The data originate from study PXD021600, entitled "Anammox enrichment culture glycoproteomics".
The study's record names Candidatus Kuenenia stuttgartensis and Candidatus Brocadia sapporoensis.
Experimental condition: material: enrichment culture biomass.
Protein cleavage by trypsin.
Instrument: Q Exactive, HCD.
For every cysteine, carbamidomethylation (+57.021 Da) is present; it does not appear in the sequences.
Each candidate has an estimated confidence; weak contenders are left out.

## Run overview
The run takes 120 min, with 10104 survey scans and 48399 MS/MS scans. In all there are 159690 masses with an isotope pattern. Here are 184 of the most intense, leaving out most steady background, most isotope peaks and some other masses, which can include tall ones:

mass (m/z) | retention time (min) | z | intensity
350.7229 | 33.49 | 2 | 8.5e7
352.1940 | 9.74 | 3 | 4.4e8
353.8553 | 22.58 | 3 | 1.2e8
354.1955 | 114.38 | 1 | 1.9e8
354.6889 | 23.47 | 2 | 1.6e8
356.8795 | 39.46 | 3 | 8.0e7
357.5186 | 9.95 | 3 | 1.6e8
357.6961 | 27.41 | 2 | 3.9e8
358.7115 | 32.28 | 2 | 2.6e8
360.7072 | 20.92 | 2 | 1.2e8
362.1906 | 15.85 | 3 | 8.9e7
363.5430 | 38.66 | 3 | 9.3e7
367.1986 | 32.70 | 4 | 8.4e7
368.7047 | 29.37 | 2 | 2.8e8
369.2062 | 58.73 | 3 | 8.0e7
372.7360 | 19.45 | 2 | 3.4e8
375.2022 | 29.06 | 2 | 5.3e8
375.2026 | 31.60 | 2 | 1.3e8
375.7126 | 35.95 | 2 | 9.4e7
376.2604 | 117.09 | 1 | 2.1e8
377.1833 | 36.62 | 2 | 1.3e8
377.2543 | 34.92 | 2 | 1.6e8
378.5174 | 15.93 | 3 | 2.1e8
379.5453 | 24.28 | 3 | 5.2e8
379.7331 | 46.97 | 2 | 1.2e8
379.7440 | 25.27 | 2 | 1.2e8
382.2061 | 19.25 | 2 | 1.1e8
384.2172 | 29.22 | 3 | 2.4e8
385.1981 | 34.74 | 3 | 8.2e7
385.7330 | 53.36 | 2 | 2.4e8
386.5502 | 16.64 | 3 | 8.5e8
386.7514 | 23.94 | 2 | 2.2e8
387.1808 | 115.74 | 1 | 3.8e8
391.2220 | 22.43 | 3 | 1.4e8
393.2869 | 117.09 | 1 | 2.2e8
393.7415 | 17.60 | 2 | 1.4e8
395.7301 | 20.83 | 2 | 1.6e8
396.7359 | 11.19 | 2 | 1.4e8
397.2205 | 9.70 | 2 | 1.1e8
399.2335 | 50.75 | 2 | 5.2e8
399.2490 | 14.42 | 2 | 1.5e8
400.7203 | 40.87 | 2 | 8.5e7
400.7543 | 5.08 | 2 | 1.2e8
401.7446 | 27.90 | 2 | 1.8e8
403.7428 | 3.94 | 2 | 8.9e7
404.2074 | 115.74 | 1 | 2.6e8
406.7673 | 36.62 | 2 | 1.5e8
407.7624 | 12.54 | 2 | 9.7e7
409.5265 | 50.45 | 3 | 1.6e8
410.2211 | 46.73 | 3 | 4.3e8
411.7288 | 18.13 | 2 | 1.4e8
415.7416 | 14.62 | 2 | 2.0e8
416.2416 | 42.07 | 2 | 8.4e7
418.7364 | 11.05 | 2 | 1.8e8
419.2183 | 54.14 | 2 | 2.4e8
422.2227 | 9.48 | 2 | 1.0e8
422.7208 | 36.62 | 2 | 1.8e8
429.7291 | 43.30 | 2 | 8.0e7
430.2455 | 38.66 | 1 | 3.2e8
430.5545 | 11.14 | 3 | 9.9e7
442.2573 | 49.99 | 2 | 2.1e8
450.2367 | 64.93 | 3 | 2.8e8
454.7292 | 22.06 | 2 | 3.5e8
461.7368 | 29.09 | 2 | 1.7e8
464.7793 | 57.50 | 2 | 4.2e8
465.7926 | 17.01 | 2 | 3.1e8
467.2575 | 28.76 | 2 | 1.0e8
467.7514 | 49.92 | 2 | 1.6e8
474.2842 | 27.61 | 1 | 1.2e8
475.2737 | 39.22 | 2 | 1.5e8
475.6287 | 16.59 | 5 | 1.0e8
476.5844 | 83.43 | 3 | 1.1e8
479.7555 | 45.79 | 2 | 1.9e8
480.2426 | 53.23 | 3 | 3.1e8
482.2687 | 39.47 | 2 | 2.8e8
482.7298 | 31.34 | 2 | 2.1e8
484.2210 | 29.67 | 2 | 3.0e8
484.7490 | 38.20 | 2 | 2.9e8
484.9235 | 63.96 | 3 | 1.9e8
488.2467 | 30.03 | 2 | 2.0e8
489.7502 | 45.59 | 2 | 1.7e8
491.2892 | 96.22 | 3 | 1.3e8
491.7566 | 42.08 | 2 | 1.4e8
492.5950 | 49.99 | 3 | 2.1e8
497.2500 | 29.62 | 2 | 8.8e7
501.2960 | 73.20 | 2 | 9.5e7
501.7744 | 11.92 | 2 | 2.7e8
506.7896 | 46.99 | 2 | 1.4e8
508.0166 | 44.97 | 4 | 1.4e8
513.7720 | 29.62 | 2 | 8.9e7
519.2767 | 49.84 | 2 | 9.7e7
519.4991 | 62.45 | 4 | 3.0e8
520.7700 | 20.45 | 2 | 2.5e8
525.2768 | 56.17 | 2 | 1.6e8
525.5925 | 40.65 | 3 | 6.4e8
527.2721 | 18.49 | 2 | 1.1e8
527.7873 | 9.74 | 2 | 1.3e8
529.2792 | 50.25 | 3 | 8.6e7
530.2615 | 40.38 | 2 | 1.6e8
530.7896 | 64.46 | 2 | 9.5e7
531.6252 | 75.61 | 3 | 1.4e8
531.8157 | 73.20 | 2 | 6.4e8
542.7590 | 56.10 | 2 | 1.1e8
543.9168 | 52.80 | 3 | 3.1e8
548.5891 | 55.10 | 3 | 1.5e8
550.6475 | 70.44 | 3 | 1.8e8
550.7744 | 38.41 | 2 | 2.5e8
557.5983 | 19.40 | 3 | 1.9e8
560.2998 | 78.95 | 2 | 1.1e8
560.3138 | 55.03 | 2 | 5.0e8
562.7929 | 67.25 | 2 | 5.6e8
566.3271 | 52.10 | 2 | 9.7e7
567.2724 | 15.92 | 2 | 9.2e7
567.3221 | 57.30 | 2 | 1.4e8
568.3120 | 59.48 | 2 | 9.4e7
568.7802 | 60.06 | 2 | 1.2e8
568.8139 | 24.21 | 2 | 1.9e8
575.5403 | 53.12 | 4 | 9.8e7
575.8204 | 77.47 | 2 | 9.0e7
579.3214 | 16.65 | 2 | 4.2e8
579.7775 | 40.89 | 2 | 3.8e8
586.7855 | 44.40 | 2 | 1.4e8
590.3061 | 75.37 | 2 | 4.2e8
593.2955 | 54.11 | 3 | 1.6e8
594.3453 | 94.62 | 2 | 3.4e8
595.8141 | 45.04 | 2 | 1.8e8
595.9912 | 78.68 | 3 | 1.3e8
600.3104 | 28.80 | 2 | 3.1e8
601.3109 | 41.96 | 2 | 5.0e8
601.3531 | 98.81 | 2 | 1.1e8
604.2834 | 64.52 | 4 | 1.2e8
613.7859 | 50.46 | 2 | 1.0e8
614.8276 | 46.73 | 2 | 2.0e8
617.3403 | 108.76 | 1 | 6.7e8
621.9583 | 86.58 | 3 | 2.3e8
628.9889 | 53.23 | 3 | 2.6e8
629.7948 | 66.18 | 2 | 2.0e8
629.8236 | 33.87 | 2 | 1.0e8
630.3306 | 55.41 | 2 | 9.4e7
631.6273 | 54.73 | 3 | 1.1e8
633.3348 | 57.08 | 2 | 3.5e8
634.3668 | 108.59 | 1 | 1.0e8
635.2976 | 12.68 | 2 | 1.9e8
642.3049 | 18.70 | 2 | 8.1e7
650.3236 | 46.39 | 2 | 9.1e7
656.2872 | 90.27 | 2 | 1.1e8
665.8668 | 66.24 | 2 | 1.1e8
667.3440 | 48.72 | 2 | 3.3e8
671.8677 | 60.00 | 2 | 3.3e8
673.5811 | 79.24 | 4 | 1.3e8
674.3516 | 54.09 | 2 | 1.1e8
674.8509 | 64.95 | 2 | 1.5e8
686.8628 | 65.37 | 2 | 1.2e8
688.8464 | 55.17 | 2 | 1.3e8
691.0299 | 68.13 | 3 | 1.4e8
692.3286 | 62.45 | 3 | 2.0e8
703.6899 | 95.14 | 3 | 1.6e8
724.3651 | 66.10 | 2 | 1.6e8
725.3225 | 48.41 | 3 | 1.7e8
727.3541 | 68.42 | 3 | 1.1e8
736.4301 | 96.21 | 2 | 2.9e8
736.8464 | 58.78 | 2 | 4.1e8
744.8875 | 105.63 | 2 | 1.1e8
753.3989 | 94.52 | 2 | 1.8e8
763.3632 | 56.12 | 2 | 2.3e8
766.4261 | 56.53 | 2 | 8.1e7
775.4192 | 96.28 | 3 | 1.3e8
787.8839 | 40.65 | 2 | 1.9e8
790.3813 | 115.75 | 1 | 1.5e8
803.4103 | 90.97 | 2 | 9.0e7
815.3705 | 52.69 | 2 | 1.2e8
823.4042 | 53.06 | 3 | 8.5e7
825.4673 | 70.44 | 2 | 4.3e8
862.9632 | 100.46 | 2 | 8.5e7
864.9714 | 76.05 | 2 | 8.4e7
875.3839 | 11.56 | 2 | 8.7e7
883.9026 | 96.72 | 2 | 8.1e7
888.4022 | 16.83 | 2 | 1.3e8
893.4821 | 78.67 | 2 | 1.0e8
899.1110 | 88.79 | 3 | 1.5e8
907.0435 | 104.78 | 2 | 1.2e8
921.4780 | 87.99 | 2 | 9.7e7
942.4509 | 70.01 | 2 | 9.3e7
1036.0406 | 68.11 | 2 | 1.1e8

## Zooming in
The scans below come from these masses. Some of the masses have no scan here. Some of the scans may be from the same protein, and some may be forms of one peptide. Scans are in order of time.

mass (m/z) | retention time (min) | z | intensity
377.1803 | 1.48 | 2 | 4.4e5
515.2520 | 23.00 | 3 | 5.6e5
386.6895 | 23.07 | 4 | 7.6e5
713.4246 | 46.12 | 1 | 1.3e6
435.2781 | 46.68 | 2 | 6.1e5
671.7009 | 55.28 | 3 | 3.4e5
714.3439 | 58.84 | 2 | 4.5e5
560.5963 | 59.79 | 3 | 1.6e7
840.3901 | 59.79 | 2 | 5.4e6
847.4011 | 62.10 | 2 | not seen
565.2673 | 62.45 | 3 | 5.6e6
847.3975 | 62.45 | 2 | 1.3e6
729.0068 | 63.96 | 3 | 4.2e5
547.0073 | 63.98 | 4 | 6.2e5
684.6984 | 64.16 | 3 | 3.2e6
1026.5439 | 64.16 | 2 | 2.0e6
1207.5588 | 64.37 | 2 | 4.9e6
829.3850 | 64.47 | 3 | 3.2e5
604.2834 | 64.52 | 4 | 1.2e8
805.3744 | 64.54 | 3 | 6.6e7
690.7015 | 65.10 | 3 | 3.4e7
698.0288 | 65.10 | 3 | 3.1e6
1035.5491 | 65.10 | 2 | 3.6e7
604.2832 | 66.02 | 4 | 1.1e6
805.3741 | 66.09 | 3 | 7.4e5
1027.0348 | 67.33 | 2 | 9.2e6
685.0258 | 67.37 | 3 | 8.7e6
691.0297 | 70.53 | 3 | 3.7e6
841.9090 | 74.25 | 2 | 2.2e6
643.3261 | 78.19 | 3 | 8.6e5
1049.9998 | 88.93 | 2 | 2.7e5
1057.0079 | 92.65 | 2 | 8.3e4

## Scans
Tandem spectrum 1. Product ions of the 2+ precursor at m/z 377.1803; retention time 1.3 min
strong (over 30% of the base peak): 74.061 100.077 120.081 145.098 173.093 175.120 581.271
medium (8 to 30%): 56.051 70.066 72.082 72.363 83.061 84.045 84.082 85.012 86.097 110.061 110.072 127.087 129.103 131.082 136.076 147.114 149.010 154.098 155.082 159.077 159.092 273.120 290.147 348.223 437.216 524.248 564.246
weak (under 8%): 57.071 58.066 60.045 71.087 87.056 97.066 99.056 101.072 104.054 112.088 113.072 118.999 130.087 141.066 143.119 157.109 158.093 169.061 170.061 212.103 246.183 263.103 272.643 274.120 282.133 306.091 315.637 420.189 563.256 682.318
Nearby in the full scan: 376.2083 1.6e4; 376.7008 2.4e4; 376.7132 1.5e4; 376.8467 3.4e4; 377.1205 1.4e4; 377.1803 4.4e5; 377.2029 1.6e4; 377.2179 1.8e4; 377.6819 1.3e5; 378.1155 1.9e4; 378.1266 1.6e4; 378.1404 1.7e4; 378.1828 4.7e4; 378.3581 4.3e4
Interpreted peaks: 175.120 -> y1; 290.147 -> y2; 437.216 -> y3; 524.248 -> y4; 581.271 -> y5; 682.318 -> y6; 173.093 -> b2; 157.109 -> y1-H2O; 158.093 -> y1-NH3; 273.120 -> y2-NH3; 420.189 -> y3-NH3; 563.256 -> y5-H2O; 564.246 -> y5-NH3; 282.133 -> y5-H2O(2+); 155.082 -> b2-H2O; 212.103 -> b3-H2O; 145.098 -> a2; 131.082 -> int TG-CO; 141.066 -> int TG-H2O; 159.077 -> int TG; 263.103 -> int FD; 60.045 -> imm. S; 74.061 -> imm. T; 112.088 -> imm. R-NH3; 120.081 -> imm. F
Proposed peptide: ATGSFDR
Confidence: confident, 99%
Source protein: S-layer protein (KsCSTR_09970, A0A6G7GLF5, Kuenenia stuttgartiensis)

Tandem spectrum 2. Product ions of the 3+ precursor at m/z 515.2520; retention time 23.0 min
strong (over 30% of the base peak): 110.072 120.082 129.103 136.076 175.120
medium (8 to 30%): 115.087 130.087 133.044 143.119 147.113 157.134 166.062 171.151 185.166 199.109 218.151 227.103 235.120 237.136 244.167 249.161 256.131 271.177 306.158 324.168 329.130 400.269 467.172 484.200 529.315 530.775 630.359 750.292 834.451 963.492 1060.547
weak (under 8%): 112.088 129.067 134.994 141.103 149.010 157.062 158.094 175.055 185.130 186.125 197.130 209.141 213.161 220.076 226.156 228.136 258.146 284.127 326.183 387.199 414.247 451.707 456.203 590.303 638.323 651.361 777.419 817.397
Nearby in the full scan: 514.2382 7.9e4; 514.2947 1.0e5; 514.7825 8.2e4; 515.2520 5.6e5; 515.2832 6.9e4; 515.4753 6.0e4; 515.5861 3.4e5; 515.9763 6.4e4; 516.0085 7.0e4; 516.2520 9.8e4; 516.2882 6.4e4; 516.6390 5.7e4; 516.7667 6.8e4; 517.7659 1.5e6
Interpreted peaks: 147.113 -> y1; 244.167 -> y2; 400.269 -> y3; 529.315 -> y4; 630.359 -> y5; 834.451 -> y7; 963.492 -> y8; 1060.547 -> y9; 530.775 -> y9(2+); 484.200 -> b4; 129.103 -> y1-H2O; 130.087 -> y1-NH3; 226.156 -> y2-H2O; 590.303 -> y10-H2O(2+); 329.130 -> b3-H2O; 133.044 -> a1; 220.076 -> a2; 456.203 -> a4; 199.109 -> int PE-CO; 209.141 -> int VH-CO; 227.103 -> int PE; 235.120 -> int HP; 237.136 -> int VH; 284.127 -> int PEG; 306.158 -> int SVH-H2O; 324.168 -> int SVH; 387.199 -> int TER; 110.072 -> imm. H; 112.088 -> imm. R-NH3; 120.082 -> imm. F
Proposed peptide: CSVHPEGFTERPK
Confidence: confident, 99%
Source protein: Polymer-forming cytoskeletal (KsCSTR_41370, A0A6G7GVB6, Kuenenia stuttgartiensis)

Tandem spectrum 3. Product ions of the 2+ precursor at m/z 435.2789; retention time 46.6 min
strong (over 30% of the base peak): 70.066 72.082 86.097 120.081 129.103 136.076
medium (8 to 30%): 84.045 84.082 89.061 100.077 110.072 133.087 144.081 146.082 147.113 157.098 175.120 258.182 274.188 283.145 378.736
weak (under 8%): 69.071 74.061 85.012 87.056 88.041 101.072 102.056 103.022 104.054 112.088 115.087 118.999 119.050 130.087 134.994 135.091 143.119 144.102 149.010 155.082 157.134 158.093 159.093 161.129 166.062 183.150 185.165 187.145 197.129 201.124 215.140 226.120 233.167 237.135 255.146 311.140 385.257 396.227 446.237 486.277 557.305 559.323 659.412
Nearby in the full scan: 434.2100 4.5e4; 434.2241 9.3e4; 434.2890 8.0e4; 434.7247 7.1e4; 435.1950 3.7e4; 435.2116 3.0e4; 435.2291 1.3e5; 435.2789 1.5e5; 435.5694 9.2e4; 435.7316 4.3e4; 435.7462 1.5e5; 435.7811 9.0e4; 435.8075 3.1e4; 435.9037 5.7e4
Interpreted peaks: 147.113 -> y1; 659.412 -> y6; 378.736 -> y7(2+); 129.103 -> y1-H2O; 130.087 -> y1-NH3; 183.150 -> a2; 396.227 -> int PGLQ; 70.066 -> imm. P; 74.061 -> imm. T; 84.045 -> imm. Q-NH3; 84.082 -> imm. K-NH3; 86.097 -> imm. L/I; 101.072 -> imm. Q
Proposed peptide: IPGLQLTK
Confidence: fairly confident, 90%
Source protein: Sulfur Deprivation Response Regulator-like protein (sac1, A0A2C9CBS2, Kuenenia stuttgartiensis)

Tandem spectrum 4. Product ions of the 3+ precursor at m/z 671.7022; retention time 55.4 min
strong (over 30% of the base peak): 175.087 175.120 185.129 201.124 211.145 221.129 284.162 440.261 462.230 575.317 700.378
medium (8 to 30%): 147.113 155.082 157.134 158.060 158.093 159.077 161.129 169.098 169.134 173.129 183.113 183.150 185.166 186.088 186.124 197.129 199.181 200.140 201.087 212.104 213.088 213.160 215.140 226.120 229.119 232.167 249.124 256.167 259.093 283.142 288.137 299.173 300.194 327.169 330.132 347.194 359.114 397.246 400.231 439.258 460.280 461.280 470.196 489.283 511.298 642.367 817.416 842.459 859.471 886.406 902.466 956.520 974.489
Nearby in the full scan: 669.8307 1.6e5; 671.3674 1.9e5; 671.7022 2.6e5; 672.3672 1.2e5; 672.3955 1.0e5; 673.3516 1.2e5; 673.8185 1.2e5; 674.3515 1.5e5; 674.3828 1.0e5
Interpreted peaks: 175.120 -> y1; 462.230 -> y4; 575.317 -> y5; 859.471 -> y8; 974.489 -> y9; 158.093 -> y1-NH3; 211.145 -> b2-NH3
Proposed peptide: VKNAIVEGQVDGNIIASER at M+1
Confidence: leaning, 75%
Source protein: Polymer-forming cytoskeletal (KsCSTR_41370, A0A6G7GVB6, Kuenenia stuttgartiensis), if the peptide is right

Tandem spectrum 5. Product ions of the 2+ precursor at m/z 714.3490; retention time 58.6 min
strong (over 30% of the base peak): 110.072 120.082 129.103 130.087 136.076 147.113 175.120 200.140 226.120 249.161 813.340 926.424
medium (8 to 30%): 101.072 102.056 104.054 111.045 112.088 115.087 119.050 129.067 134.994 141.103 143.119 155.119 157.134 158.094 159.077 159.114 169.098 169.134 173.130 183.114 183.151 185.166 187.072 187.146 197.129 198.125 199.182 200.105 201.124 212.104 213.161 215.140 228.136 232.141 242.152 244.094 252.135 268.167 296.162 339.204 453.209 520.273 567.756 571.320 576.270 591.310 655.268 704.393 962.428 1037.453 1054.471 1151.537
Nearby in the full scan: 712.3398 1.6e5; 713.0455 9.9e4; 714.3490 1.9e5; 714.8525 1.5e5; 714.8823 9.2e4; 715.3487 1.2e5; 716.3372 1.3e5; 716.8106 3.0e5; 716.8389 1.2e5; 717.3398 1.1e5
Interpreted peaks: 175.120 -> y1; 453.209 -> y3; 655.268 -> y5; 813.340 -> y7; 926.424 -> y8; 1151.537 -> y10; 576.270 -> y10(2+); 158.094 -> y1-NH3; 1037.453 -> y9-NH3; 567.756 -> y10-NH3(2+); 249.161 -> a2; 339.204 -> int LPQ; 101.072 -> imm. Q; 112.088 -> imm. R-NH3; 136.076 -> imm. Y
Proposed peptide: YLPQLGTSDYDR
Confidence: confident, 99%
Source protein: S-layer protein (KsCSTR_09970, A0A6G7GLF5, Kuenenia stuttgartiensis)

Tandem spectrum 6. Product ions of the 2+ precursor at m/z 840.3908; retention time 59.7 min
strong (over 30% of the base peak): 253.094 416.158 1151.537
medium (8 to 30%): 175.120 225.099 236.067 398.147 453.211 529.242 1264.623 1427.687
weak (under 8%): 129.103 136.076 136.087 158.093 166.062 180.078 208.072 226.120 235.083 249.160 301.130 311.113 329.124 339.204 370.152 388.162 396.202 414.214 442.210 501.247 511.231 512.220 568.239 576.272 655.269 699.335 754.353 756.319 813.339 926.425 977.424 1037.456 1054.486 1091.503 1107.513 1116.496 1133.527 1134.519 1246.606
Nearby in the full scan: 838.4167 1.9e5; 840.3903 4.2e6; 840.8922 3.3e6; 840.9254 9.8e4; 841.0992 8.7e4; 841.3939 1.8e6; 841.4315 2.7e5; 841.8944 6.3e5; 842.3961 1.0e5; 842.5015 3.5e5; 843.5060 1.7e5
Relative to scan 5, the neutral mass is about 252.08 Da heavier. Shared peaks include that scan's y1, y3, y5, y7, y8, y10 and y10(2+).
Interpreted peaks: 175.120 -> y1; 453.211 -> y3; 568.239 -> y4; 655.269 -> y5; 756.319 -> y6; 813.339 -> y7; 926.425 -> y8; 1054.486 -> y9; 1151.537 -> y10; 576.272 -> y10(2+); 1264.623 -> y11; 1427.687 -> y12; 253.094 -> b2; 416.158 -> b3; 529.242 -> b4; 754.353 -> b6; 158.093 -> y1-NH3; 1037.456 -> y9-NH3; 1133.527 -> y10-H2O; 1134.519 -> y10-NH3; 1246.606 -> y11-H2O; 235.083 -> b2-H2O; 398.147 -> b3-H2O; 511.231 -> b4-H2O; 225.099 -> a2; 388.162 -> a3; 501.247 -> a4; 226.120 -> int PQ; 301.130 -> int HY; 339.204 -> int LPQ; 414.214 -> int HYL; 136.076 -> imm. Y
Proposed peptide: DHYLPQLGTSDYDR
Confidence: confident, 99%
Source protein: S-layer protein (KsCSTR_09970, A0A6G7GLF5, Kuenenia stuttgartiensis)

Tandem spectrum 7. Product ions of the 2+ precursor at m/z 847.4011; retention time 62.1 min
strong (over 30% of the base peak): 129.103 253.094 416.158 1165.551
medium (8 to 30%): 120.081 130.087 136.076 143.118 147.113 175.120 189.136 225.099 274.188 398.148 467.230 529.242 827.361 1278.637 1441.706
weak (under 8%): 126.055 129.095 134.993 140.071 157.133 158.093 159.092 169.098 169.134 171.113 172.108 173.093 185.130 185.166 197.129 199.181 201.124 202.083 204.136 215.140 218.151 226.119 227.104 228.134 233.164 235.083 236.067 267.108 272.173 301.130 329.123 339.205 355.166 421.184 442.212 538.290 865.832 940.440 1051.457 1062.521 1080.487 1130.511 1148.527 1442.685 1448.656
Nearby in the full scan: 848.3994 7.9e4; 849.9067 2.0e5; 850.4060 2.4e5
Relative to scan 6, this peptide measures about 14.02 Da heavier. The peaks in common include that scan's b2, b3, b4 and y1. Moved by the same mass: scan 6's y3 to 467.230, y7 to 827.361, y8 to 940.440, y10 to 1165.551, y11 to 1278.637.
Interpreted peaks: 175.120 -> y1; 467.230 -> y3; 827.361 -> y7; 940.440 -> y8; 1165.551 -> y10; 1278.637 -> y11; 1441.706 -> y12; 253.094 -> b2; 416.158 -> b3; 529.242 -> b4; 158.093 -> y1-NH3; 1148.527 -> y10-NH3; 235.083 -> b2-H2O; 398.148 -> b3-H2O; 225.099 -> a2; 143.118 -> int LG-CO; 171.113 -> int LG; 226.119 -> int PQ; 301.130 -> int HY; 339.205 -> int LPQ; 136.076 -> imm. Y
Proposed peptide: DHYLPQLGTSDYD[Methyl]R
Confidence: tentative, 60%
Also possible: DHYLPQLGTSDYDR[Methyl] - doubtful, 30%
These differ only in where the modification sits.
Source protein: S-layer protein (KsCSTR_09970, A0A6G7GLF5, Kuenenia stuttgartiensis)

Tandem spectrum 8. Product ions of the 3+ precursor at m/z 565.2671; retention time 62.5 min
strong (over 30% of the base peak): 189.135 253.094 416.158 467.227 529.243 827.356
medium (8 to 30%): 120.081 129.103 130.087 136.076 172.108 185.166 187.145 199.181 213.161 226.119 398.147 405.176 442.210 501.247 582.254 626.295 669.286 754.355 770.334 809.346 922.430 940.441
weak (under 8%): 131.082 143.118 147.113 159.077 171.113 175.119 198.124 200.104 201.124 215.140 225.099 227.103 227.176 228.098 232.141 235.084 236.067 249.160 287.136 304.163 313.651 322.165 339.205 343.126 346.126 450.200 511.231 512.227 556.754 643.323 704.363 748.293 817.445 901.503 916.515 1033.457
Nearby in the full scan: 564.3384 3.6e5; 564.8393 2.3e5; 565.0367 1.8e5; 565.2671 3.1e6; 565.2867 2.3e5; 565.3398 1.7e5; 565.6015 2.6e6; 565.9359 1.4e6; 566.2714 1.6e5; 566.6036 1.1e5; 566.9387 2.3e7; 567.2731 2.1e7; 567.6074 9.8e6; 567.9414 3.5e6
Relative to scan 6, this peptide measures about 14.01 Da heavier. Recurring here: scan 6's b2, b3, b4 and b6. Moved by the same mass: scan 6's y1 to 189.135, y3 to 467.227, y4 to 582.254, y5 to 669.286, y6 to 770.334.
Interpreted peaks: 189.135 -> y1; 304.163 -> y2; 467.227 -> y3; 582.254 -> y4; 669.286 -> y5; 770.334 -> y6; 827.356 -> y7; 940.441 -> y8; 253.094 -> b2; 416.158 -> b3; 529.243 -> b4; 626.295 -> b5; 313.651 -> b5(2+); 754.355 -> b6; 172.108 -> y1-NH3; 287.136 -> y2-NH3; 450.200 -> y3-NH3; 809.346 -> y7-H2O; 405.176 -> y7-H2O(2+); 922.430 -> y8-H2O; 235.084 -> b2-H2O; 398.147 -> b3-H2O; 511.231 -> b4-H2O; 225.099 -> a2; 501.247 -> a4; 131.082 -> int GT-CO; 143.118 -> int LG-CO; 159.077 -> int GT; 171.113 -> int LG; 198.124 -> int PQ-CO; 226.119 -> int PQ; 339.205 -> int LPQ; 136.076 -> imm. Y
Proposed peptide: DHYLPQLGTSDYDR[Methyl]
Confidence: leaning, 80%
Also possible: DHYLPQLGTSDYD[Methyl]R - doubtful, 10%
These differ only in where the modification sits.
Source protein: S-layer protein (KsCSTR_09970, A0A6G7GLF5, Kuenenia stuttgartiensis)

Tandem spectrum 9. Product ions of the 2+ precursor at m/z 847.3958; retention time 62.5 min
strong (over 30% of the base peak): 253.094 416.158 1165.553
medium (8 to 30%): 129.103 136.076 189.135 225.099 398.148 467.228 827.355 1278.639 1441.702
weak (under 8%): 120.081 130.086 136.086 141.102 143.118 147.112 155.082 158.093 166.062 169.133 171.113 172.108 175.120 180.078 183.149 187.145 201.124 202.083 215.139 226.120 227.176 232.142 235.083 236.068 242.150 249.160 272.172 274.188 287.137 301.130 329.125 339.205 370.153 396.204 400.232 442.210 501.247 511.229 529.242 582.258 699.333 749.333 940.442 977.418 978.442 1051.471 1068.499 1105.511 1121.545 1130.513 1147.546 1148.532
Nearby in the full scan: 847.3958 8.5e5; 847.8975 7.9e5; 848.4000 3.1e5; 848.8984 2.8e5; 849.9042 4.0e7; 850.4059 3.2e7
Relative to scan 6, this peptide measures about 14.01 Da heavier. Recurring here: that scan's b2, b3 and b4. Moved by the same mass: scan 6's y1 to 189.135, y3 to 467.228, y4 to 582.258, y7 to 827.355, y8 to 940.442.
Interpreted peaks: 189.135 -> y1; 467.228 -> y3; 582.258 -> y4; 827.355 -> y7; 940.442 -> y8; 1068.499 -> y9; 1165.553 -> y10; 1278.639 -> y11; 1441.702 -> y12; 253.094 -> b2; 416.158 -> b3; 529.242 -> b4; 172.108 -> y1-NH3; 287.137 -> y2-NH3; 1051.471 -> y9-NH3; 1147.546 -> y10-H2O; 1148.532 -> y10-NH3; 235.083 -> b2-H2O; 398.148 -> b3-H2O; 511.229 -> b4-H2O; 225.099 -> a2; 501.247 -> a4; 143.118 -> int LG-CO; 171.113 -> int LG; 226.120 -> int PQ; 242.150 -> int QL; 301.130 -> int HY; 339.205 -> int LPQ; 136.076 -> imm. Y
Proposed peptide: DHYLPQLGTSDYDR[Methyl]
Confidence: leaning, 65%
Also possible: DHYLPQLGTSDYD[Methyl]R - doubtful, 25%
These differ only in where the modification sits.
Source protein: S-layer protein (KsCSTR_09970, A0A6G7GLF5, Kuenenia stuttgartiensis)

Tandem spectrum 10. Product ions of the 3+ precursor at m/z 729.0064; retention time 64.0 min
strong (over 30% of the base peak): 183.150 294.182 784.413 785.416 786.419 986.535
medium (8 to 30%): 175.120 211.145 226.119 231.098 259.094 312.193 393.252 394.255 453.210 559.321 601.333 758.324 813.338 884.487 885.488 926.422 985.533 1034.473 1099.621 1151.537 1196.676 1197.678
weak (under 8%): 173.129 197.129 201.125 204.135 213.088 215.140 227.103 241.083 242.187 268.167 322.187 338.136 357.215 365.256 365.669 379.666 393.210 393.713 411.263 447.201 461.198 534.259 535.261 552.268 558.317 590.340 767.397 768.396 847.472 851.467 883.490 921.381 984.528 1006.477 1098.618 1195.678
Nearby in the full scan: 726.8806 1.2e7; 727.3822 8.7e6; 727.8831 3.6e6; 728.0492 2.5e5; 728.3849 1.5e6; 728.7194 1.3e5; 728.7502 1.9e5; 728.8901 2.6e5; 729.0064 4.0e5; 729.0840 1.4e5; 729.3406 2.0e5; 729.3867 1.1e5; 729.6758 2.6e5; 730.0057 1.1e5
Relative to scan 6, the neutral mass is about 505.23 Da heavier. Recurring here: that scan's y1, y3, y7, y8 and y10. Moved by the same mass: that scan's b2 to 758.324 (b6 here), b3 to 921.381 (b7 here), b4 to 1034.473 (b8 here).
Interpreted peaks: 175.120 -> y1; 453.210 -> y3; 813.338 -> y7; 926.422 -> y8; 1151.537 -> y10; 758.324 -> b6; 379.666 -> b6(2+); 921.381 -> b7; 461.198 -> b7(2+); 1034.473 -> b8; 1006.477 -> a8
Proposed peptide: SFDRDHYLPQLGTSDYDR
Confidence: fairly confident, 90%
Source protein: S-layer protein (KsCSTR_09970, A0A6G7GLF5, Kuenenia stuttgartiensis)

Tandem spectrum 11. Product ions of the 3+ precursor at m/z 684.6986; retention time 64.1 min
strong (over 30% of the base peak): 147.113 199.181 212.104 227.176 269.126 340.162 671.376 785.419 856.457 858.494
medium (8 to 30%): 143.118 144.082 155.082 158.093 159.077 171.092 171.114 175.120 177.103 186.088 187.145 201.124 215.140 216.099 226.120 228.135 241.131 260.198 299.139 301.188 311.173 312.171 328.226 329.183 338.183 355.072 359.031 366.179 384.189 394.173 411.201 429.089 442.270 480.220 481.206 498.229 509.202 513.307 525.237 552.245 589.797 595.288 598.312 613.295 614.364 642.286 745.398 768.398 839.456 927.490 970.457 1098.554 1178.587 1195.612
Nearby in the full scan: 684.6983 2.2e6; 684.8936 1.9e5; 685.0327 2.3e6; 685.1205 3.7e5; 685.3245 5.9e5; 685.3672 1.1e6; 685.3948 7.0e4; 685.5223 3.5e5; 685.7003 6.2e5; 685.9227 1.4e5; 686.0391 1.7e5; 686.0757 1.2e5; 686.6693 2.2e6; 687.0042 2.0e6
Interpreted peaks: 147.113 -> y1; 260.198 -> y2; 513.307 -> y5; 671.376 -> y7; 785.419 -> y8; 856.457 -> y9; 927.490 -> y10; 1098.554 -> y12; 1195.612 -> y13; 598.312 -> y13(2+); 227.176 -> b2; 328.226 -> b3; 442.270 -> b5; 768.398 -> y8-NH3; 1178.587 -> y13-NH3; 589.797 -> y13-NH3(2+); 199.181 -> a2; 143.118 -> int GL-CO; 155.082 -> int PG; 158.093 -> int NA-CO; 159.077 -> int TG; 171.114 -> int GL; 186.088 -> int NA; 187.145 -> int IT-CO; 215.140 -> int IT; 216.099 -> int TGG; 226.120 -> int APG; 228.135 -> int GGL; 269.126 -> int PGN; 329.183 -> int ITGG; 340.162 -> int APGN; 411.201 -> int PGNAA
Proposed peptide: LITGGLGSSAPGNAANGTD[Dehydrated]GVLK
Confidence: fairly confident, 85%
Source protein: S-layer protein (KsCSTR_09970, A0A6G7GLF5, Kuenenia stuttgartiensis)

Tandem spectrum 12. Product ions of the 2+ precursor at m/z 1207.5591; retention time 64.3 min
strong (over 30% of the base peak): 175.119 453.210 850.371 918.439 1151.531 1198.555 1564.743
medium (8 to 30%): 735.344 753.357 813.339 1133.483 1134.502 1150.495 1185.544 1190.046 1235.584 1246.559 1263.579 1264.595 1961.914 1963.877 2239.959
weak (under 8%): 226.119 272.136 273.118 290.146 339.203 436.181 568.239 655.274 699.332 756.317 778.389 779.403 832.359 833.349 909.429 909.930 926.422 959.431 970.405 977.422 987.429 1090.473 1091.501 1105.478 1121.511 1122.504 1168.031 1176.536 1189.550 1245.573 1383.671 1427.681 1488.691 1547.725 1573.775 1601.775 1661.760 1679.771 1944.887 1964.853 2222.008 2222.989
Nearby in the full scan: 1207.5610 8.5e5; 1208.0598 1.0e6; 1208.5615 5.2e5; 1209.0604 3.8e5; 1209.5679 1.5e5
Relative to scan 10, this peptide measures about 229.11 Da heavier. The peaks in common include that scan's y1, y3, y7, y8 and y10. Shifted by that mass: scan 10's b6 to 987.429 (b9 here), b7 to 1150.495 (b10 here), b8 to 1263.579 (b11 here).
Interpreted peaks: 175.119 -> y1; 290.146 -> y2; 453.210 -> y3; 568.239 -> y4; 655.274 -> y5; 756.317 -> y6; 813.339 -> y7; 926.422 -> y8; 1151.531 -> y10; 1427.681 -> y12; 1564.743 -> y13; 1679.771 -> y14; 918.439 -> y15(2+); 1121.511 -> y19(2+); 735.344 -> b7; 850.371 -> b8; 987.429 -> b9; 1150.495 -> b10; 1263.579 -> b11; 1488.691 -> b13; 1601.775 -> b14; 1961.914 -> b18; 272.136 -> y2-H2O; 273.118 -> y2-NH3; 436.181 -> y3-NH3; 1134.502 -> y10-NH3; 1547.725 -> y13-NH3; 1661.760 -> y14-H2O; 909.429 -> y15-H2O(2+); 909.930 -> y15-NH3(2+); 832.359 -> b8-H2O; 833.349 -> b8-NH3; 970.405 -> b9-NH3; 1245.573 -> b11-H2O; 1246.559 -> b11-NH3; 1944.887 -> b18-NH3; 959.431 -> a9; 1122.504 -> a10; 1235.584 -> a11; 1573.775 -> a14; 1198.555 -> parent-H2O(2+); 226.119 -> int PQ; 339.203 -> int LPQ
Proposed peptide: ATGSFDRDHYLPQLGTSDYDR
Confidence: confident, 99%
Source protein: S-layer protein (KsCSTR_09970, A0A6G7GLF5, Kuenenia stuttgartiensis)

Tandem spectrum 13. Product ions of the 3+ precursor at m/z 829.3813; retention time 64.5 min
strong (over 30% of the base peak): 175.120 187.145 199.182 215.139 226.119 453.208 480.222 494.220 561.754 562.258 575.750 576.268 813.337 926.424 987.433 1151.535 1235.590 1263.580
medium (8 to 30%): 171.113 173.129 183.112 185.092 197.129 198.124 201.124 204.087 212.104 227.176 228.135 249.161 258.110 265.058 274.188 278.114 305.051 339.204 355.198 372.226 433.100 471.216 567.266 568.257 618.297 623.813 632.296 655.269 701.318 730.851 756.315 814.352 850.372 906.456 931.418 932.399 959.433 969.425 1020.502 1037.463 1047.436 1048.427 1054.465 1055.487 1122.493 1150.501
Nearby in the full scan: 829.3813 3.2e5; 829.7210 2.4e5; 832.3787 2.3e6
Interpreted peaks: 175.120 -> y1; 453.208 -> y3; 655.269 -> y5; 756.315 -> y6; 813.337 -> y7; 926.424 -> y8; 1054.465 -> y9; 1151.535 -> y10; 576.268 -> y10(2+); 1037.463 -> y9-NH3; 567.266 -> y10-H2O(2+); 623.813 -> y11-H2O(2+); 226.119 -> b3-H2O; 339.204 -> int LPQ
Proposed peptide: AATGSFDRDHYLPQLGTSDYDR at M+1
Confidence: fairly confident, 90%
Source protein: S-layer protein (KsCSTR_09970, A0A6G7GLF5, Kuenenia stuttgartiensis)

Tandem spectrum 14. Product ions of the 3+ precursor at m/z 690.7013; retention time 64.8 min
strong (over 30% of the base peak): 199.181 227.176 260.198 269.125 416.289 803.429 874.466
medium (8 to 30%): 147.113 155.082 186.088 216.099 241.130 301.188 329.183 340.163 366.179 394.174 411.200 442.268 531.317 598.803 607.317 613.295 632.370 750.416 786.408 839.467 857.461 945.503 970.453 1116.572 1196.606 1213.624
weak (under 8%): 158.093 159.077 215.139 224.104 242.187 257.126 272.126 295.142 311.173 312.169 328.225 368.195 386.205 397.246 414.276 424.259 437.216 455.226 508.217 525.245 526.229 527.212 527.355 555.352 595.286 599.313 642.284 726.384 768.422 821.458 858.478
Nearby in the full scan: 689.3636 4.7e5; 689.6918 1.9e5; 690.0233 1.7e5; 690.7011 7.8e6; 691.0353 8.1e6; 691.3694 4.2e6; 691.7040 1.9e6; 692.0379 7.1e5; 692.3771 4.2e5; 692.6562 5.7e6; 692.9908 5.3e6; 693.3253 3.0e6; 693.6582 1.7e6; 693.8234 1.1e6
Compared with scan 11, the neutral mass is about 18.01 Da heavier. Recurring here: that scan's b2, b3, b5, y1 and y2. Moved by the same mass: that scan's y5 to 531.317, y8 to 803.429, y9 to 874.466, y10 to 945.503, y12 to 1116.572.
Interpreted peaks: 147.113 -> y1; 260.198 -> y2; 416.289 -> y4; 531.317 -> y5; 632.370 -> y6; 803.429 -> y8; 874.466 -> y9; 945.503 -> y10; 1116.572 -> y12; 1213.624 -> y13; 607.317 -> y13(2+); 227.176 -> b2; 328.225 -> b3; 442.268 -> b5; 555.352 -> b6; 242.187 -> y2-H2O; 786.408 -> y8-NH3; 598.803 -> y13-NH3(2+); 424.259 -> b5-H2O; 768.422 -> b9-H2O; 839.467 -> b10-H2O; 199.181 -> a2; 414.276 -> a5; 527.355 -> a6; 155.082 -> int PG; 158.093 -> int NA-CO; 159.077 -> int TG; 186.088 -> int NA; 215.139 -> int IT; 216.099 -> int TGG; 257.126 -> int NAA; 269.125 -> int PGN; 272.126 -> int DGV; 329.183 -> int ITGG; 340.163 -> int APGN; 411.200 -> int PGNAA; 525.245 -> int PGNAAN
Proposed peptide: LITGGLGSSAPGNAANGTDGVLK
Confidence: confident, 99%
Source protein: S-layer protein (KsCSTR_09970, A0A6G7GLF5, Kuenenia stuttgartiensis)

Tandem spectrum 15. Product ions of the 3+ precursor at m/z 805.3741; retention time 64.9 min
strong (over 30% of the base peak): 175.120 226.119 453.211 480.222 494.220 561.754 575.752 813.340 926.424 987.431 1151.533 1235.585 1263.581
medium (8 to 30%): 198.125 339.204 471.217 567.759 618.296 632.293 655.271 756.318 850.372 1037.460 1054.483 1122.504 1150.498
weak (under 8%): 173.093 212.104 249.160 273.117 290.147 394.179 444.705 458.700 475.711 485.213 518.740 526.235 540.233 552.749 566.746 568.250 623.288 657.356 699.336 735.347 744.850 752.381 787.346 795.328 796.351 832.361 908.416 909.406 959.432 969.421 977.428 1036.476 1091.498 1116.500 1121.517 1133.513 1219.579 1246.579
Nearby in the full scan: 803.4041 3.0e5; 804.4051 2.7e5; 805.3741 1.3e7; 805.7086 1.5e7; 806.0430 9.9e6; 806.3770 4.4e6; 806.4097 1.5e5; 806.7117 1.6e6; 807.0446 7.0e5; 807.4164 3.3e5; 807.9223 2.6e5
Same neutral mass as scan 12, in a different charge state. Recurring here: scan 12's y2, y3, y5, y6, y7, y8, y10 and y19(2+).
Interpreted peaks: 175.120 -> y1; 290.147 -> y2; 453.211 -> y3; 655.271 -> y5; 756.318 -> y6; 813.340 -> y7; 926.424 -> y8; 1054.483 -> y9; 1151.533 -> y10; 1121.517 -> y19(2+); 173.093 -> b2; 735.347 -> b7; 850.372 -> b8; 987.431 -> b9; 494.220 -> b9(2+); 1150.498 -> b10; 575.752 -> b10(2+); 1263.581 -> b11; 632.293 -> b11(2+); 744.850 -> b13(2+); 273.117 -> y2-NH3; 795.328 -> y7-H2O; 908.416 -> y8-H2O; 909.406 -> y8-NH3; 1036.476 -> y9-H2O; 1037.460 -> y9-NH3; 518.740 -> y9-H2O(2+); 567.759 -> y10-NH3(2+); 212.104 -> b3-H2O; 832.361 -> b8-H2O; 969.421 -> b9-H2O; 485.213 -> b9-H2O(2+); 566.746 -> b10-H2O(2+); 623.288 -> b11-H2O(2+); 959.432 -> a9; 1122.504 -> a10; 1235.585 -> a11; 198.125 -> int PQ-CO; 226.119 -> int PQ; 339.204 -> int LPQ
Proposed peptide: ATGSFDRDHYLPQLGTSDYDR
Confidence: confident, 99%
Source protein: S-layer protein (KsCSTR_09970, A0A6G7GLF5, Kuenenia stuttgartiensis)

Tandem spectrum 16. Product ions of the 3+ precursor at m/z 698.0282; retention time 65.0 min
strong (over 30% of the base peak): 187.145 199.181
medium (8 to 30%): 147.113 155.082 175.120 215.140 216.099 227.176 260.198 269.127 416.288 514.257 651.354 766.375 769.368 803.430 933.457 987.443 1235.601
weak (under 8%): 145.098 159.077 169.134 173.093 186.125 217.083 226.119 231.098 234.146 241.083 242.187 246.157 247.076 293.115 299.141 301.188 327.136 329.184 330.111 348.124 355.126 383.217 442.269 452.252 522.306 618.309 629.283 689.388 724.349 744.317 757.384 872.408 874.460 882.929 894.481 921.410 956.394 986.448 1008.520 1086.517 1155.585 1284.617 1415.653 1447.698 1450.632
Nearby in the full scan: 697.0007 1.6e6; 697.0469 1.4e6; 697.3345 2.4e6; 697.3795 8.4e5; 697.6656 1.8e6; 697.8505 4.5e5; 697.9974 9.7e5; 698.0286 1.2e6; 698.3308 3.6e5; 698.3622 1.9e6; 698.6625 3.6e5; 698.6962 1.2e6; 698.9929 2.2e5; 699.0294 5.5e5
Interpreted peaks: nothing assigned
Proposed peptide: unidentified

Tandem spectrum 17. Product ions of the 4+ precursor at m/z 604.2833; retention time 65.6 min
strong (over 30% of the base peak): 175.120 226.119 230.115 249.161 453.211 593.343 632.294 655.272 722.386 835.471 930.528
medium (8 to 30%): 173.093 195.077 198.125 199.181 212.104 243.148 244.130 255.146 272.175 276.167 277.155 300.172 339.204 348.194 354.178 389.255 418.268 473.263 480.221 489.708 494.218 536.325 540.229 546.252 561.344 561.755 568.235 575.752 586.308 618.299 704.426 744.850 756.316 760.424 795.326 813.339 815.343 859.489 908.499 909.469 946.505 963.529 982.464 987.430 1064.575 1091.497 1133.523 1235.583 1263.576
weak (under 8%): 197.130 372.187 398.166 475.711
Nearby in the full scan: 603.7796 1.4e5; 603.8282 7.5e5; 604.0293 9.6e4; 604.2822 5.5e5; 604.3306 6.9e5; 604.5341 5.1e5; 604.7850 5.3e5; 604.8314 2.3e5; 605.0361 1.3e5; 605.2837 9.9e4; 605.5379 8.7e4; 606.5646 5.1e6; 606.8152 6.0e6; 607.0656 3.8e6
Same neutral mass as scan 12, in a different charge state. The peaks in common include that scan's b9, b11, y1, y3, y4, y5, y6 and y7.
Interpreted peaks: 175.120 -> y1; 453.211 -> y3; 568.235 -> y4; 655.272 -> y5; 756.316 -> y6; 813.339 -> y7; 173.093 -> b2; 230.115 -> b3; 987.430 -> b9; 494.218 -> b9(2+); 575.752 -> b10(2+); 1263.576 -> b11; 632.294 -> b11(2+); 744.850 -> b13(2+); 795.326 -> y7-H2O; 398.166 -> y7-H2O(2+); 1133.523 -> y10-H2O; 212.104 -> b3-H2O; 1235.583 -> a11; 339.204 -> int LPQ
Proposed peptide: ATGSFDRDHYLPQLGTSDYDR
Confidence: confident, 99%
Source protein: S-layer protein (KsCSTR_09970, A0A6G7GLF5, Kuenenia stuttgartiensis)

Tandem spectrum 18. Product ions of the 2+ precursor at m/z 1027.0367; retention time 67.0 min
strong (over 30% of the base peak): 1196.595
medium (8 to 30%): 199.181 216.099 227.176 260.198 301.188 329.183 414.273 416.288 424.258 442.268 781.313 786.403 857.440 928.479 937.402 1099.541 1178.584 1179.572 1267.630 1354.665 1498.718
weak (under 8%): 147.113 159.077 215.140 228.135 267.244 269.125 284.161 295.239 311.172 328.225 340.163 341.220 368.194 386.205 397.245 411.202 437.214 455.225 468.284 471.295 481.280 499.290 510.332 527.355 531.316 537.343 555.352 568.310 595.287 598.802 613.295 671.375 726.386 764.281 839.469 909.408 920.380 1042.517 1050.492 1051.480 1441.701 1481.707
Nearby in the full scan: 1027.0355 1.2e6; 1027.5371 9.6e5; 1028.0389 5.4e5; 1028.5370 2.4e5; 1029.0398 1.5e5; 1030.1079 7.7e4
Compared with scan 14, the neutral mass is about 17.02 Da lighter. Recurring here: that scan's b2, b3, b5, b6, y1, y2, y4 and y5. Shifted by that mass: scan 14's y8 to 786.403, y9 to 857.440, y10 to 928.479, y12 to 1099.541, y13 to 1196.595.
Interpreted peaks: 147.113 -> y1; 260.198 -> y2; 416.288 -> y4; 531.316 -> y5; 786.403 -> y8; 857.440 -> y9; 928.479 -> y10; 1042.517 -> y11; 1099.541 -> y12; 1196.595 -> y13; 598.802 -> y13(2+); 1267.630 -> y14; 1354.665 -> y15; 1441.701 -> y16; 1498.718 -> y17; 227.176 -> b2; 328.225 -> b3; 442.268 -> b5; 555.352 -> b6; 671.375 -> y7-H2O; 1178.584 -> y13-H2O; 1179.572 -> y13-NH3; 424.258 -> b5-H2O; 537.343 -> b6-H2O; 839.469 -> b10-H2O; 199.181 -> a2; 414.273 -> a5; 527.355 -> a6; 159.077 -> int TG; 215.140 -> int IT; 216.099 -> int TGG; 228.135 -> int GGL; 269.125 -> int PGN; 329.183 -> int ITGG; 340.163 -> int APGN; 411.202 -> int PGNAA
Proposed peptide: LITGGLGSSAPGNAAN[Ammonia-loss]GTDGVLK
Confidence: leaning, 75%
Source protein: S-layer protein (KsCSTR_09970, A0A6G7GLF5, Kuenenia stuttgartiensis), if the peptide is right

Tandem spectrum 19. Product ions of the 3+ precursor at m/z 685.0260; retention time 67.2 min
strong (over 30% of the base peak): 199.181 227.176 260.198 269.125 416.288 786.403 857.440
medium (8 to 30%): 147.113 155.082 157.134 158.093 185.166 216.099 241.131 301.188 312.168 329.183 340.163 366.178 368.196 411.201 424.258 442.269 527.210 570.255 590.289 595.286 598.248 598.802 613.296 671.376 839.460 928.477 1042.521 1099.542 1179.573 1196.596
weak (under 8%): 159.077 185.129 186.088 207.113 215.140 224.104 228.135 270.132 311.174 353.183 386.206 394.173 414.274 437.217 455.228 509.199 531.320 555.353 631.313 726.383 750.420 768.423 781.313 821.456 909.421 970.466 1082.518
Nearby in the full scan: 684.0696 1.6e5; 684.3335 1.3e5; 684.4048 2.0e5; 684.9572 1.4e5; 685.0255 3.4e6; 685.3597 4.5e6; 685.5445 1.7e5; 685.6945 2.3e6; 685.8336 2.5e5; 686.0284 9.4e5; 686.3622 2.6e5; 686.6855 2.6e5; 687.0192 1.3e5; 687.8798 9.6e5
Relative to scan 14, this peptide measures about 17.03 Da lighter. The peaks in common include that scan's b2, b5, b6, y1, y2, y4 and y5. Moved by the same mass: scan 14's y8 to 786.403, y9 to 857.440, y10 to 928.477, y12 to 1099.542, y13 to 1196.596.
Interpreted peaks: 147.113 -> y1; 260.198 -> y2; 416.288 -> y4; 531.320 -> y5; 786.403 -> y8; 857.440 -> y9; 928.477 -> y10; 1042.521 -> y11; 1099.542 -> y12; 1196.596 -> y13; 598.802 -> y13(2+); 227.176 -> b2; 442.269 -> b5; 555.353 -> b6; 671.376 -> y7-H2O; 1082.518 -> y12-NH3; 1179.573 -> y13-NH3; 590.289 -> y13-NH3(2+); 424.258 -> b5-H2O; 768.423 -> b9-H2O; 839.460 -> b10-H2O; 199.181 -> a2; 414.274 -> a5; 155.082 -> int PG; 158.093 -> int NA-CO; 159.077 -> int TG; 186.088 -> int NA; 215.140 -> int IT; 216.099 -> int TGG; 228.135 -> int GGL; 269.125 -> int PGN; 329.183 -> int ITGG; 340.163 -> int APGN; 411.201 -> int PGNAA
Proposed peptide: LITGGLGSSAPGNAAN[Ammonia-loss]GTDGVLK
Confidence: leaning, 75%
Source protein: S-layer protein (KsCSTR_09970, A0A6G7GLF5, Kuenenia stuttgartiensis), if the peptide is right

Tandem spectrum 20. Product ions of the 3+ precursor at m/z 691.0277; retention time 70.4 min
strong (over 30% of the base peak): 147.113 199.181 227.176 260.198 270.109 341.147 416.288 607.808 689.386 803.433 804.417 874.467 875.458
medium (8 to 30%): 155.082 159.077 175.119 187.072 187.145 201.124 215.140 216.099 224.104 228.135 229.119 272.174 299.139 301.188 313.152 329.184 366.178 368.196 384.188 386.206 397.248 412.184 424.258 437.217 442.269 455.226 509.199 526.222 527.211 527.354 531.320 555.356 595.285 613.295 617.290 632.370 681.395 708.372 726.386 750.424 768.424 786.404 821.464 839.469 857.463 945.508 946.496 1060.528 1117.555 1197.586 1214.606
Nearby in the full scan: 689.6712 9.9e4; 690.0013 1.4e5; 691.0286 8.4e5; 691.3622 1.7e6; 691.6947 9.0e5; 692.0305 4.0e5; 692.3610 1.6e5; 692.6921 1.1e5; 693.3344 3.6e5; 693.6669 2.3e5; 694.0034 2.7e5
Relative to scan 14, this peptide measures about 0.98 Da heavier. Recurring here: that scan's y1, y2, y4, y5, y6, y8, y9 and y10. Moved by the same mass, divided by the ion's charge: that scan's y12 to 1117.555, y13 to 1214.606, y13(2+) to 607.808.
Interpreted peaks: 147.113 -> y1; 260.198 -> y2; 416.288 -> y4; 531.320 -> y5; 632.370 -> y6; 689.386 -> y7; 803.433 -> y8; 874.467 -> y9; 945.508 -> y10; 1060.528 -> y11; 1117.555 -> y12; 1214.606 -> y13; 607.808 -> y13(2+); 227.176 -> b2; 442.269 -> b5; 555.356 -> b6; 786.404 -> y8-NH3; 1197.586 -> y13-NH3; 424.258 -> b5-H2O; 681.395 -> b8-H2O; 768.424 -> b9-H2O; 839.469 -> b10-H2O; 199.181 -> a2; 527.354 -> a6; 155.082 -> int PG; 159.077 -> int TG; 187.072 -> int N[Deamidated]A; 187.145 -> int IT-CO; 215.140 -> int IT; 216.099 -> int TGG; 228.135 -> int GGL; 270.109 -> int PGN[Deamidated]; 313.152 -> int SAPG; 329.184 -> int ITGG; 341.147 -> int APGN[Deamidated]; 412.184 -> int PGN[Deamidated]AA
Proposed peptide: LITGGLGSSAPGN[Deamidated]AANGTDGVLK
Confidence: leaning, 65%
Also possible: LITGGLGSSAPGNAAN[Deamidated]GTDGVLK - doubtful, 30%
These differ only in where the modification sits.
Source protein: S-layer protein (KsCSTR_09970, A0A6G7GLF5, Kuenenia stuttgartiensis)

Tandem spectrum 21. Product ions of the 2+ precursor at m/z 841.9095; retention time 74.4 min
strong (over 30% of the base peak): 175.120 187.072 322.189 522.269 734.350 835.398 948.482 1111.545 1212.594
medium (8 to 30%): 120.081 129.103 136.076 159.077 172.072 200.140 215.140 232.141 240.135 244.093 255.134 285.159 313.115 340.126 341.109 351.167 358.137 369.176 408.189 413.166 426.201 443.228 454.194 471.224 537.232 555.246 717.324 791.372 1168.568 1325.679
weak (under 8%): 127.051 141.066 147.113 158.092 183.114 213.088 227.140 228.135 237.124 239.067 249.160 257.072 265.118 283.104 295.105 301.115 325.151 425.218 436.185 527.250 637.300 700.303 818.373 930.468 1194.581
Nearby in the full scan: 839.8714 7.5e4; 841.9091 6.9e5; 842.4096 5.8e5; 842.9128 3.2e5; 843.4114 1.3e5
Interpreted peaks: 175.120 -> y1; 322.189 -> y2; 522.269 -> y4; 637.300 -> y5; 734.350 -> y6; 835.398 -> y7; 948.482 -> y8; 1111.545 -> y9; 1212.594 -> y10; 1325.679 -> y11; 187.072 -> b2; 244.093 -> b3; 358.137 -> b4; 471.224 -> b5; 158.092 -> y1-NH3; 818.373 -> y7-NH3; 930.468 -> y8-H2O; 1194.581 -> y10-H2O; 340.126 -> b4-H2O; 341.109 -> b4-NH3; 454.194 -> b5-NH3; 555.246 -> b6-NH3; 717.324 -> b7-H2O; 159.077 -> a2; 443.228 -> a5; 172.072 -> int GN; 200.140 -> int NI-CO; 213.088 -> int PD; 215.140 -> int IT; 228.135 -> int NI; 237.124 -> int TY-CO; 265.118 -> int TY; 283.104 -> int EGN-H2O; 285.159 -> int GNI; 301.115 -> int EGN; 413.166 -> int PDAE; 120.081 -> imm. F; 136.076 -> imm. Y
Proposed peptide: GEGNITYLTPDAEFR
Confidence: confident, 99%
Source protein: Polymer-forming cytoskeletal (KsCSTR_41370, A0A6G7GVB6, Kuenenia stuttgartiensis)

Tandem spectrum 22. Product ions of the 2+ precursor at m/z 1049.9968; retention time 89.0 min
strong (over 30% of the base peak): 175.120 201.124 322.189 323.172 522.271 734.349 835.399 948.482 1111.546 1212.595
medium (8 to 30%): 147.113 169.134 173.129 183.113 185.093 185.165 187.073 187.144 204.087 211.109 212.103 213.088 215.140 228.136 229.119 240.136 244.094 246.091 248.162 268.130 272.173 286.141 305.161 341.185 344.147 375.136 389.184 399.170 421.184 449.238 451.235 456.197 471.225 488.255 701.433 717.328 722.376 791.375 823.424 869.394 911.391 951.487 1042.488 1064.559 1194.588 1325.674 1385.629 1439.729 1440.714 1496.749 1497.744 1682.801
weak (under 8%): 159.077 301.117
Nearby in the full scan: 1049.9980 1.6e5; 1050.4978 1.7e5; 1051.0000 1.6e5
Compared with scan 21, this peptide measures about 416.17 Da heavier. Shared peaks include that scan's y2, y4, y6, y7, y8, y9, y10 and y11.
Interpreted peaks: 175.120 -> y1; 322.189 -> y2; 451.235 -> y3; 522.271 -> y4; 734.349 -> y6; 835.399 -> y7; 948.482 -> y8; 1111.546 -> y9; 1212.595 -> y10; 1325.674 -> y11; 1439.729 -> y12; 1496.749 -> y13; 1682.801 -> y15; 229.119 -> b2; 286.141 -> b3; 305.161 -> y2-NH3; 717.328 -> y6-NH3; 1194.588 -> y10-H2O; 211.109 -> b2-H2O; 268.130 -> b3-H2O; 399.170 -> b4-H2O; 456.197 -> b5-H2O; 869.394 -> b9-H2O; 201.124 -> a2; 159.077 -> int GE-CO; 185.093 -> int PD-CO; 187.073 -> int GE; 187.144 -> int IT-CO; 213.088 -> int PD; 215.140 -> int IT; 228.136 -> int NI; 244.094 -> int GEG; 246.091 -> int GMG; 301.117 -> int EGN; 375.136 -> int GMGE; 1497.744 -> y13 iso1
Proposed peptide: EVGMGEGNITYLTPDAEFR
Confidence: confident, 99%
Source protein: Polymer-forming cytoskeletal (KsCSTR_41370, A0A6G7GVB6, Kuenenia stuttgartiensis)

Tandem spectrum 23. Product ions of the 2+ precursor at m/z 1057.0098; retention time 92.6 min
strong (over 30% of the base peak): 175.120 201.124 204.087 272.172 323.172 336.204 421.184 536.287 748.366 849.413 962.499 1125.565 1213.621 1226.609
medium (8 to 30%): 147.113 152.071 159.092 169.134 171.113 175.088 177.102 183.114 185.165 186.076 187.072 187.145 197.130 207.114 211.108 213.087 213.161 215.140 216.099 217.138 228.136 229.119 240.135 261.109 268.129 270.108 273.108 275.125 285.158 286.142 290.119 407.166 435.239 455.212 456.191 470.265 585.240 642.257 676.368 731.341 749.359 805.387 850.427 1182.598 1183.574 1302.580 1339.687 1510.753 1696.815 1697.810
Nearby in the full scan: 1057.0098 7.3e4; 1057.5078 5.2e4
Against scan 22, the neutral mass is about 14.03 Da heavier. Recurring here: that scan's b2, b3 and y1. Shifted by that mass: that scan's y4 to 536.287, y6 to 748.366, y7 to 849.413, y8 to 962.499, y9 to 1125.565.
Interpreted peaks: 175.120 -> y1; 536.287 -> y4; 748.366 -> y6; 849.413 -> y7; 962.499 -> y8; 1125.565 -> y9; 1226.609 -> y10; 1339.687 -> y11; 1510.753 -> y13; 1696.815 -> y15; 229.119 -> b2; 286.142 -> b3; 731.341 -> y6-NH3; 211.108 -> b2-H2O; 268.129 -> b3-H2O; 456.191 -> b5-H2O; 585.240 -> b6-H2O; 642.257 -> b7-H2O; 201.124 -> a2; 187.072 -> int GE; 187.145 -> int IT-CO; 197.130 -> int IT-H2O; 213.087 -> int PD; 215.140 -> int IT; 228.136 -> int NI; 285.158 -> int GNI; 1697.810 -> y15 iso1
Proposed peptide: EVGMGEGNITYLTPDAE[Methyl]FR
Confidence: tentative, 55%
Also possible: EVGMGEGNITYLTPDAEFR[Methyl] - doubtful, 15%
These differ only in where the modification sits.
Source protein: Polymer-forming cytoskeletal (KsCSTR_41370, A0A6G7GVB6, Kuenenia stuttgartiensis), if the peptide is right

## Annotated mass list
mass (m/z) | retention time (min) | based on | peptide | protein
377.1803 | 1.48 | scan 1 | ATGSFDR | S-layer protein (A0A6G7GLF5)
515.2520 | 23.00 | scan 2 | CSVHPEGFTERPK | Polymer-forming cytoskeletal (A0A6G7GVB6)
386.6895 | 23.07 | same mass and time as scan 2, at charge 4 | CSVHPEGFTERPK | Polymer-forming cytoskeletal (A0A6G7GVB6)
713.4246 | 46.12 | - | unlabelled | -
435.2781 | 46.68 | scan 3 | IPGLQLTK | sac1
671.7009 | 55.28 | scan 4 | VKNAIVEGQVDGNIIASER at M+1 (uncertain) | Polymer-forming cytoskeletal (A0A6G7GVB6), if the peptide is right
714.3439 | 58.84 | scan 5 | YLPQLGTSDYDR | S-layer protein (A0A6G7GLF5)
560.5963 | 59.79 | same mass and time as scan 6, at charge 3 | DHYLPQLGTSDYDR | S-layer protein (A0A6G7GLF5)
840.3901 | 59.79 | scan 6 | DHYLPQLGTSDYDR | S-layer protein (A0A6G7GLF5)
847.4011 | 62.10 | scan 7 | DHYLPQLGTSDYD[Methyl]R (site uncertain) | S-layer protein (A0A6G7GLF5)
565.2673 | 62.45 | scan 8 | DHYLPQLGTSDYDR[Methyl] (site uncertain) | S-layer protein (A0A6G7GLF5)
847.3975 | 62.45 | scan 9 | DHYLPQLGTSDYDR[Methyl] (site uncertain) | S-layer protein (A0A6G7GLF5)
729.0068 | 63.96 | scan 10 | SFDRDHYLPQLGTSDYDR | S-layer protein (A0A6G7GLF5)
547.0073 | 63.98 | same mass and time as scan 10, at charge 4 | SFDRDHYLPQLGTSDYDR | S-layer protein (A0A6G7GLF5)
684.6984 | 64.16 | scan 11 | LITGGLGSSAPGNAANGTD[Dehydrated]GVLK | S-layer protein (A0A6G7GLF5)
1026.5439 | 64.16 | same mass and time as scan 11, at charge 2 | LITGGLGSSAPGNAANGTD[Dehydrated]GVLK | S-layer protein (A0A6G7GLF5)
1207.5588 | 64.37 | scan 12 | ATGSFDRDHYLPQLGTSDYDR | S-layer protein (A0A6G7GLF5)
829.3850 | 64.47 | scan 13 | AATGSFDRDHYLPQLGTSDYDR at M+1 | S-layer protein (A0A6G7GLF5)
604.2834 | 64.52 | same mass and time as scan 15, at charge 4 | ATGSFDRDHYLPQLGTSDYDR | S-layer protein (A0A6G7GLF5)
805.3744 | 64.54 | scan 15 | ATGSFDRDHYLPQLGTSDYDR | S-layer protein (A0A6G7GLF5)
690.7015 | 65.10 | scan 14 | LITGGLGSSAPGNAANGTDGVLK | S-layer protein (A0A6G7GLF5)
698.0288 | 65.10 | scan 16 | unlabelled | -
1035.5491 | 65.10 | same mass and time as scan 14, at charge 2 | LITGGLGSSAPGNAANGTDGVLK | S-layer protein (A0A6G7GLF5)
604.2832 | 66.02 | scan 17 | ATGSFDRDHYLPQLGTSDYDR | S-layer protein (A0A6G7GLF5)
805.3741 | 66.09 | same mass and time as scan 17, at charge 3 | ATGSFDRDHYLPQLGTSDYDR | S-layer protein (A0A6G7GLF5)
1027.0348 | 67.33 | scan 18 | LITGGLGSSAPGNAAN[Ammonia-loss]GTDGVLK (uncertain) | S-layer protein (A0A6G7GLF5), if the peptide is right
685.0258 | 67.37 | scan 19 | LITGGLGSSAPGNAAN[Ammonia-loss]GTDGVLK (uncertain) | S-layer protein (A0A6G7GLF5), if the peptide is right
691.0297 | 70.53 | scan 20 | LITGGLGSSAPGN[Deamidated]AANGTDGVLK (site uncertain) | S-layer protein (A0A6G7GLF5)
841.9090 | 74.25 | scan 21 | GEGNITYLTPDAEFR | Polymer-forming cytoskeletal (A0A6G7GVB6)
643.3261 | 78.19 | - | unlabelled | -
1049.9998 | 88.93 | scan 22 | EVGMGEGNITYLTPDAEFR | Polymer-forming cytoskeletal (A0A6G7GVB6)
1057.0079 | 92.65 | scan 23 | EVGMGEGNITYLTPDAE[Methyl]FR (uncertain) | Polymer-forming cytoskeletal (A0A6G7GVB6), if the peptide is right

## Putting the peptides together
- Scans 1, 5, 6, 7, 8, 9, 10, 11, 12, 13, 14, 15, 17 and 20: 7 peptides of S-layer protein (KsCSTR_09970, A0A6G7GLF5, Kuenenia stuttgartiensis). These scans cover residues 35-56 and 139-161 of its 1563 residues. Scans 18 and 19 may belong here too.
- Scans 2, 21 and 22: 3 peptides of Polymer-forming cytoskeletal (KsCSTR_41370, A0A6G7GVB6, Kuenenia stuttgartiensis). These scans cover residues 24-42 and 130-142 of its 153 residues. Scans 4 and 23 may belong here too.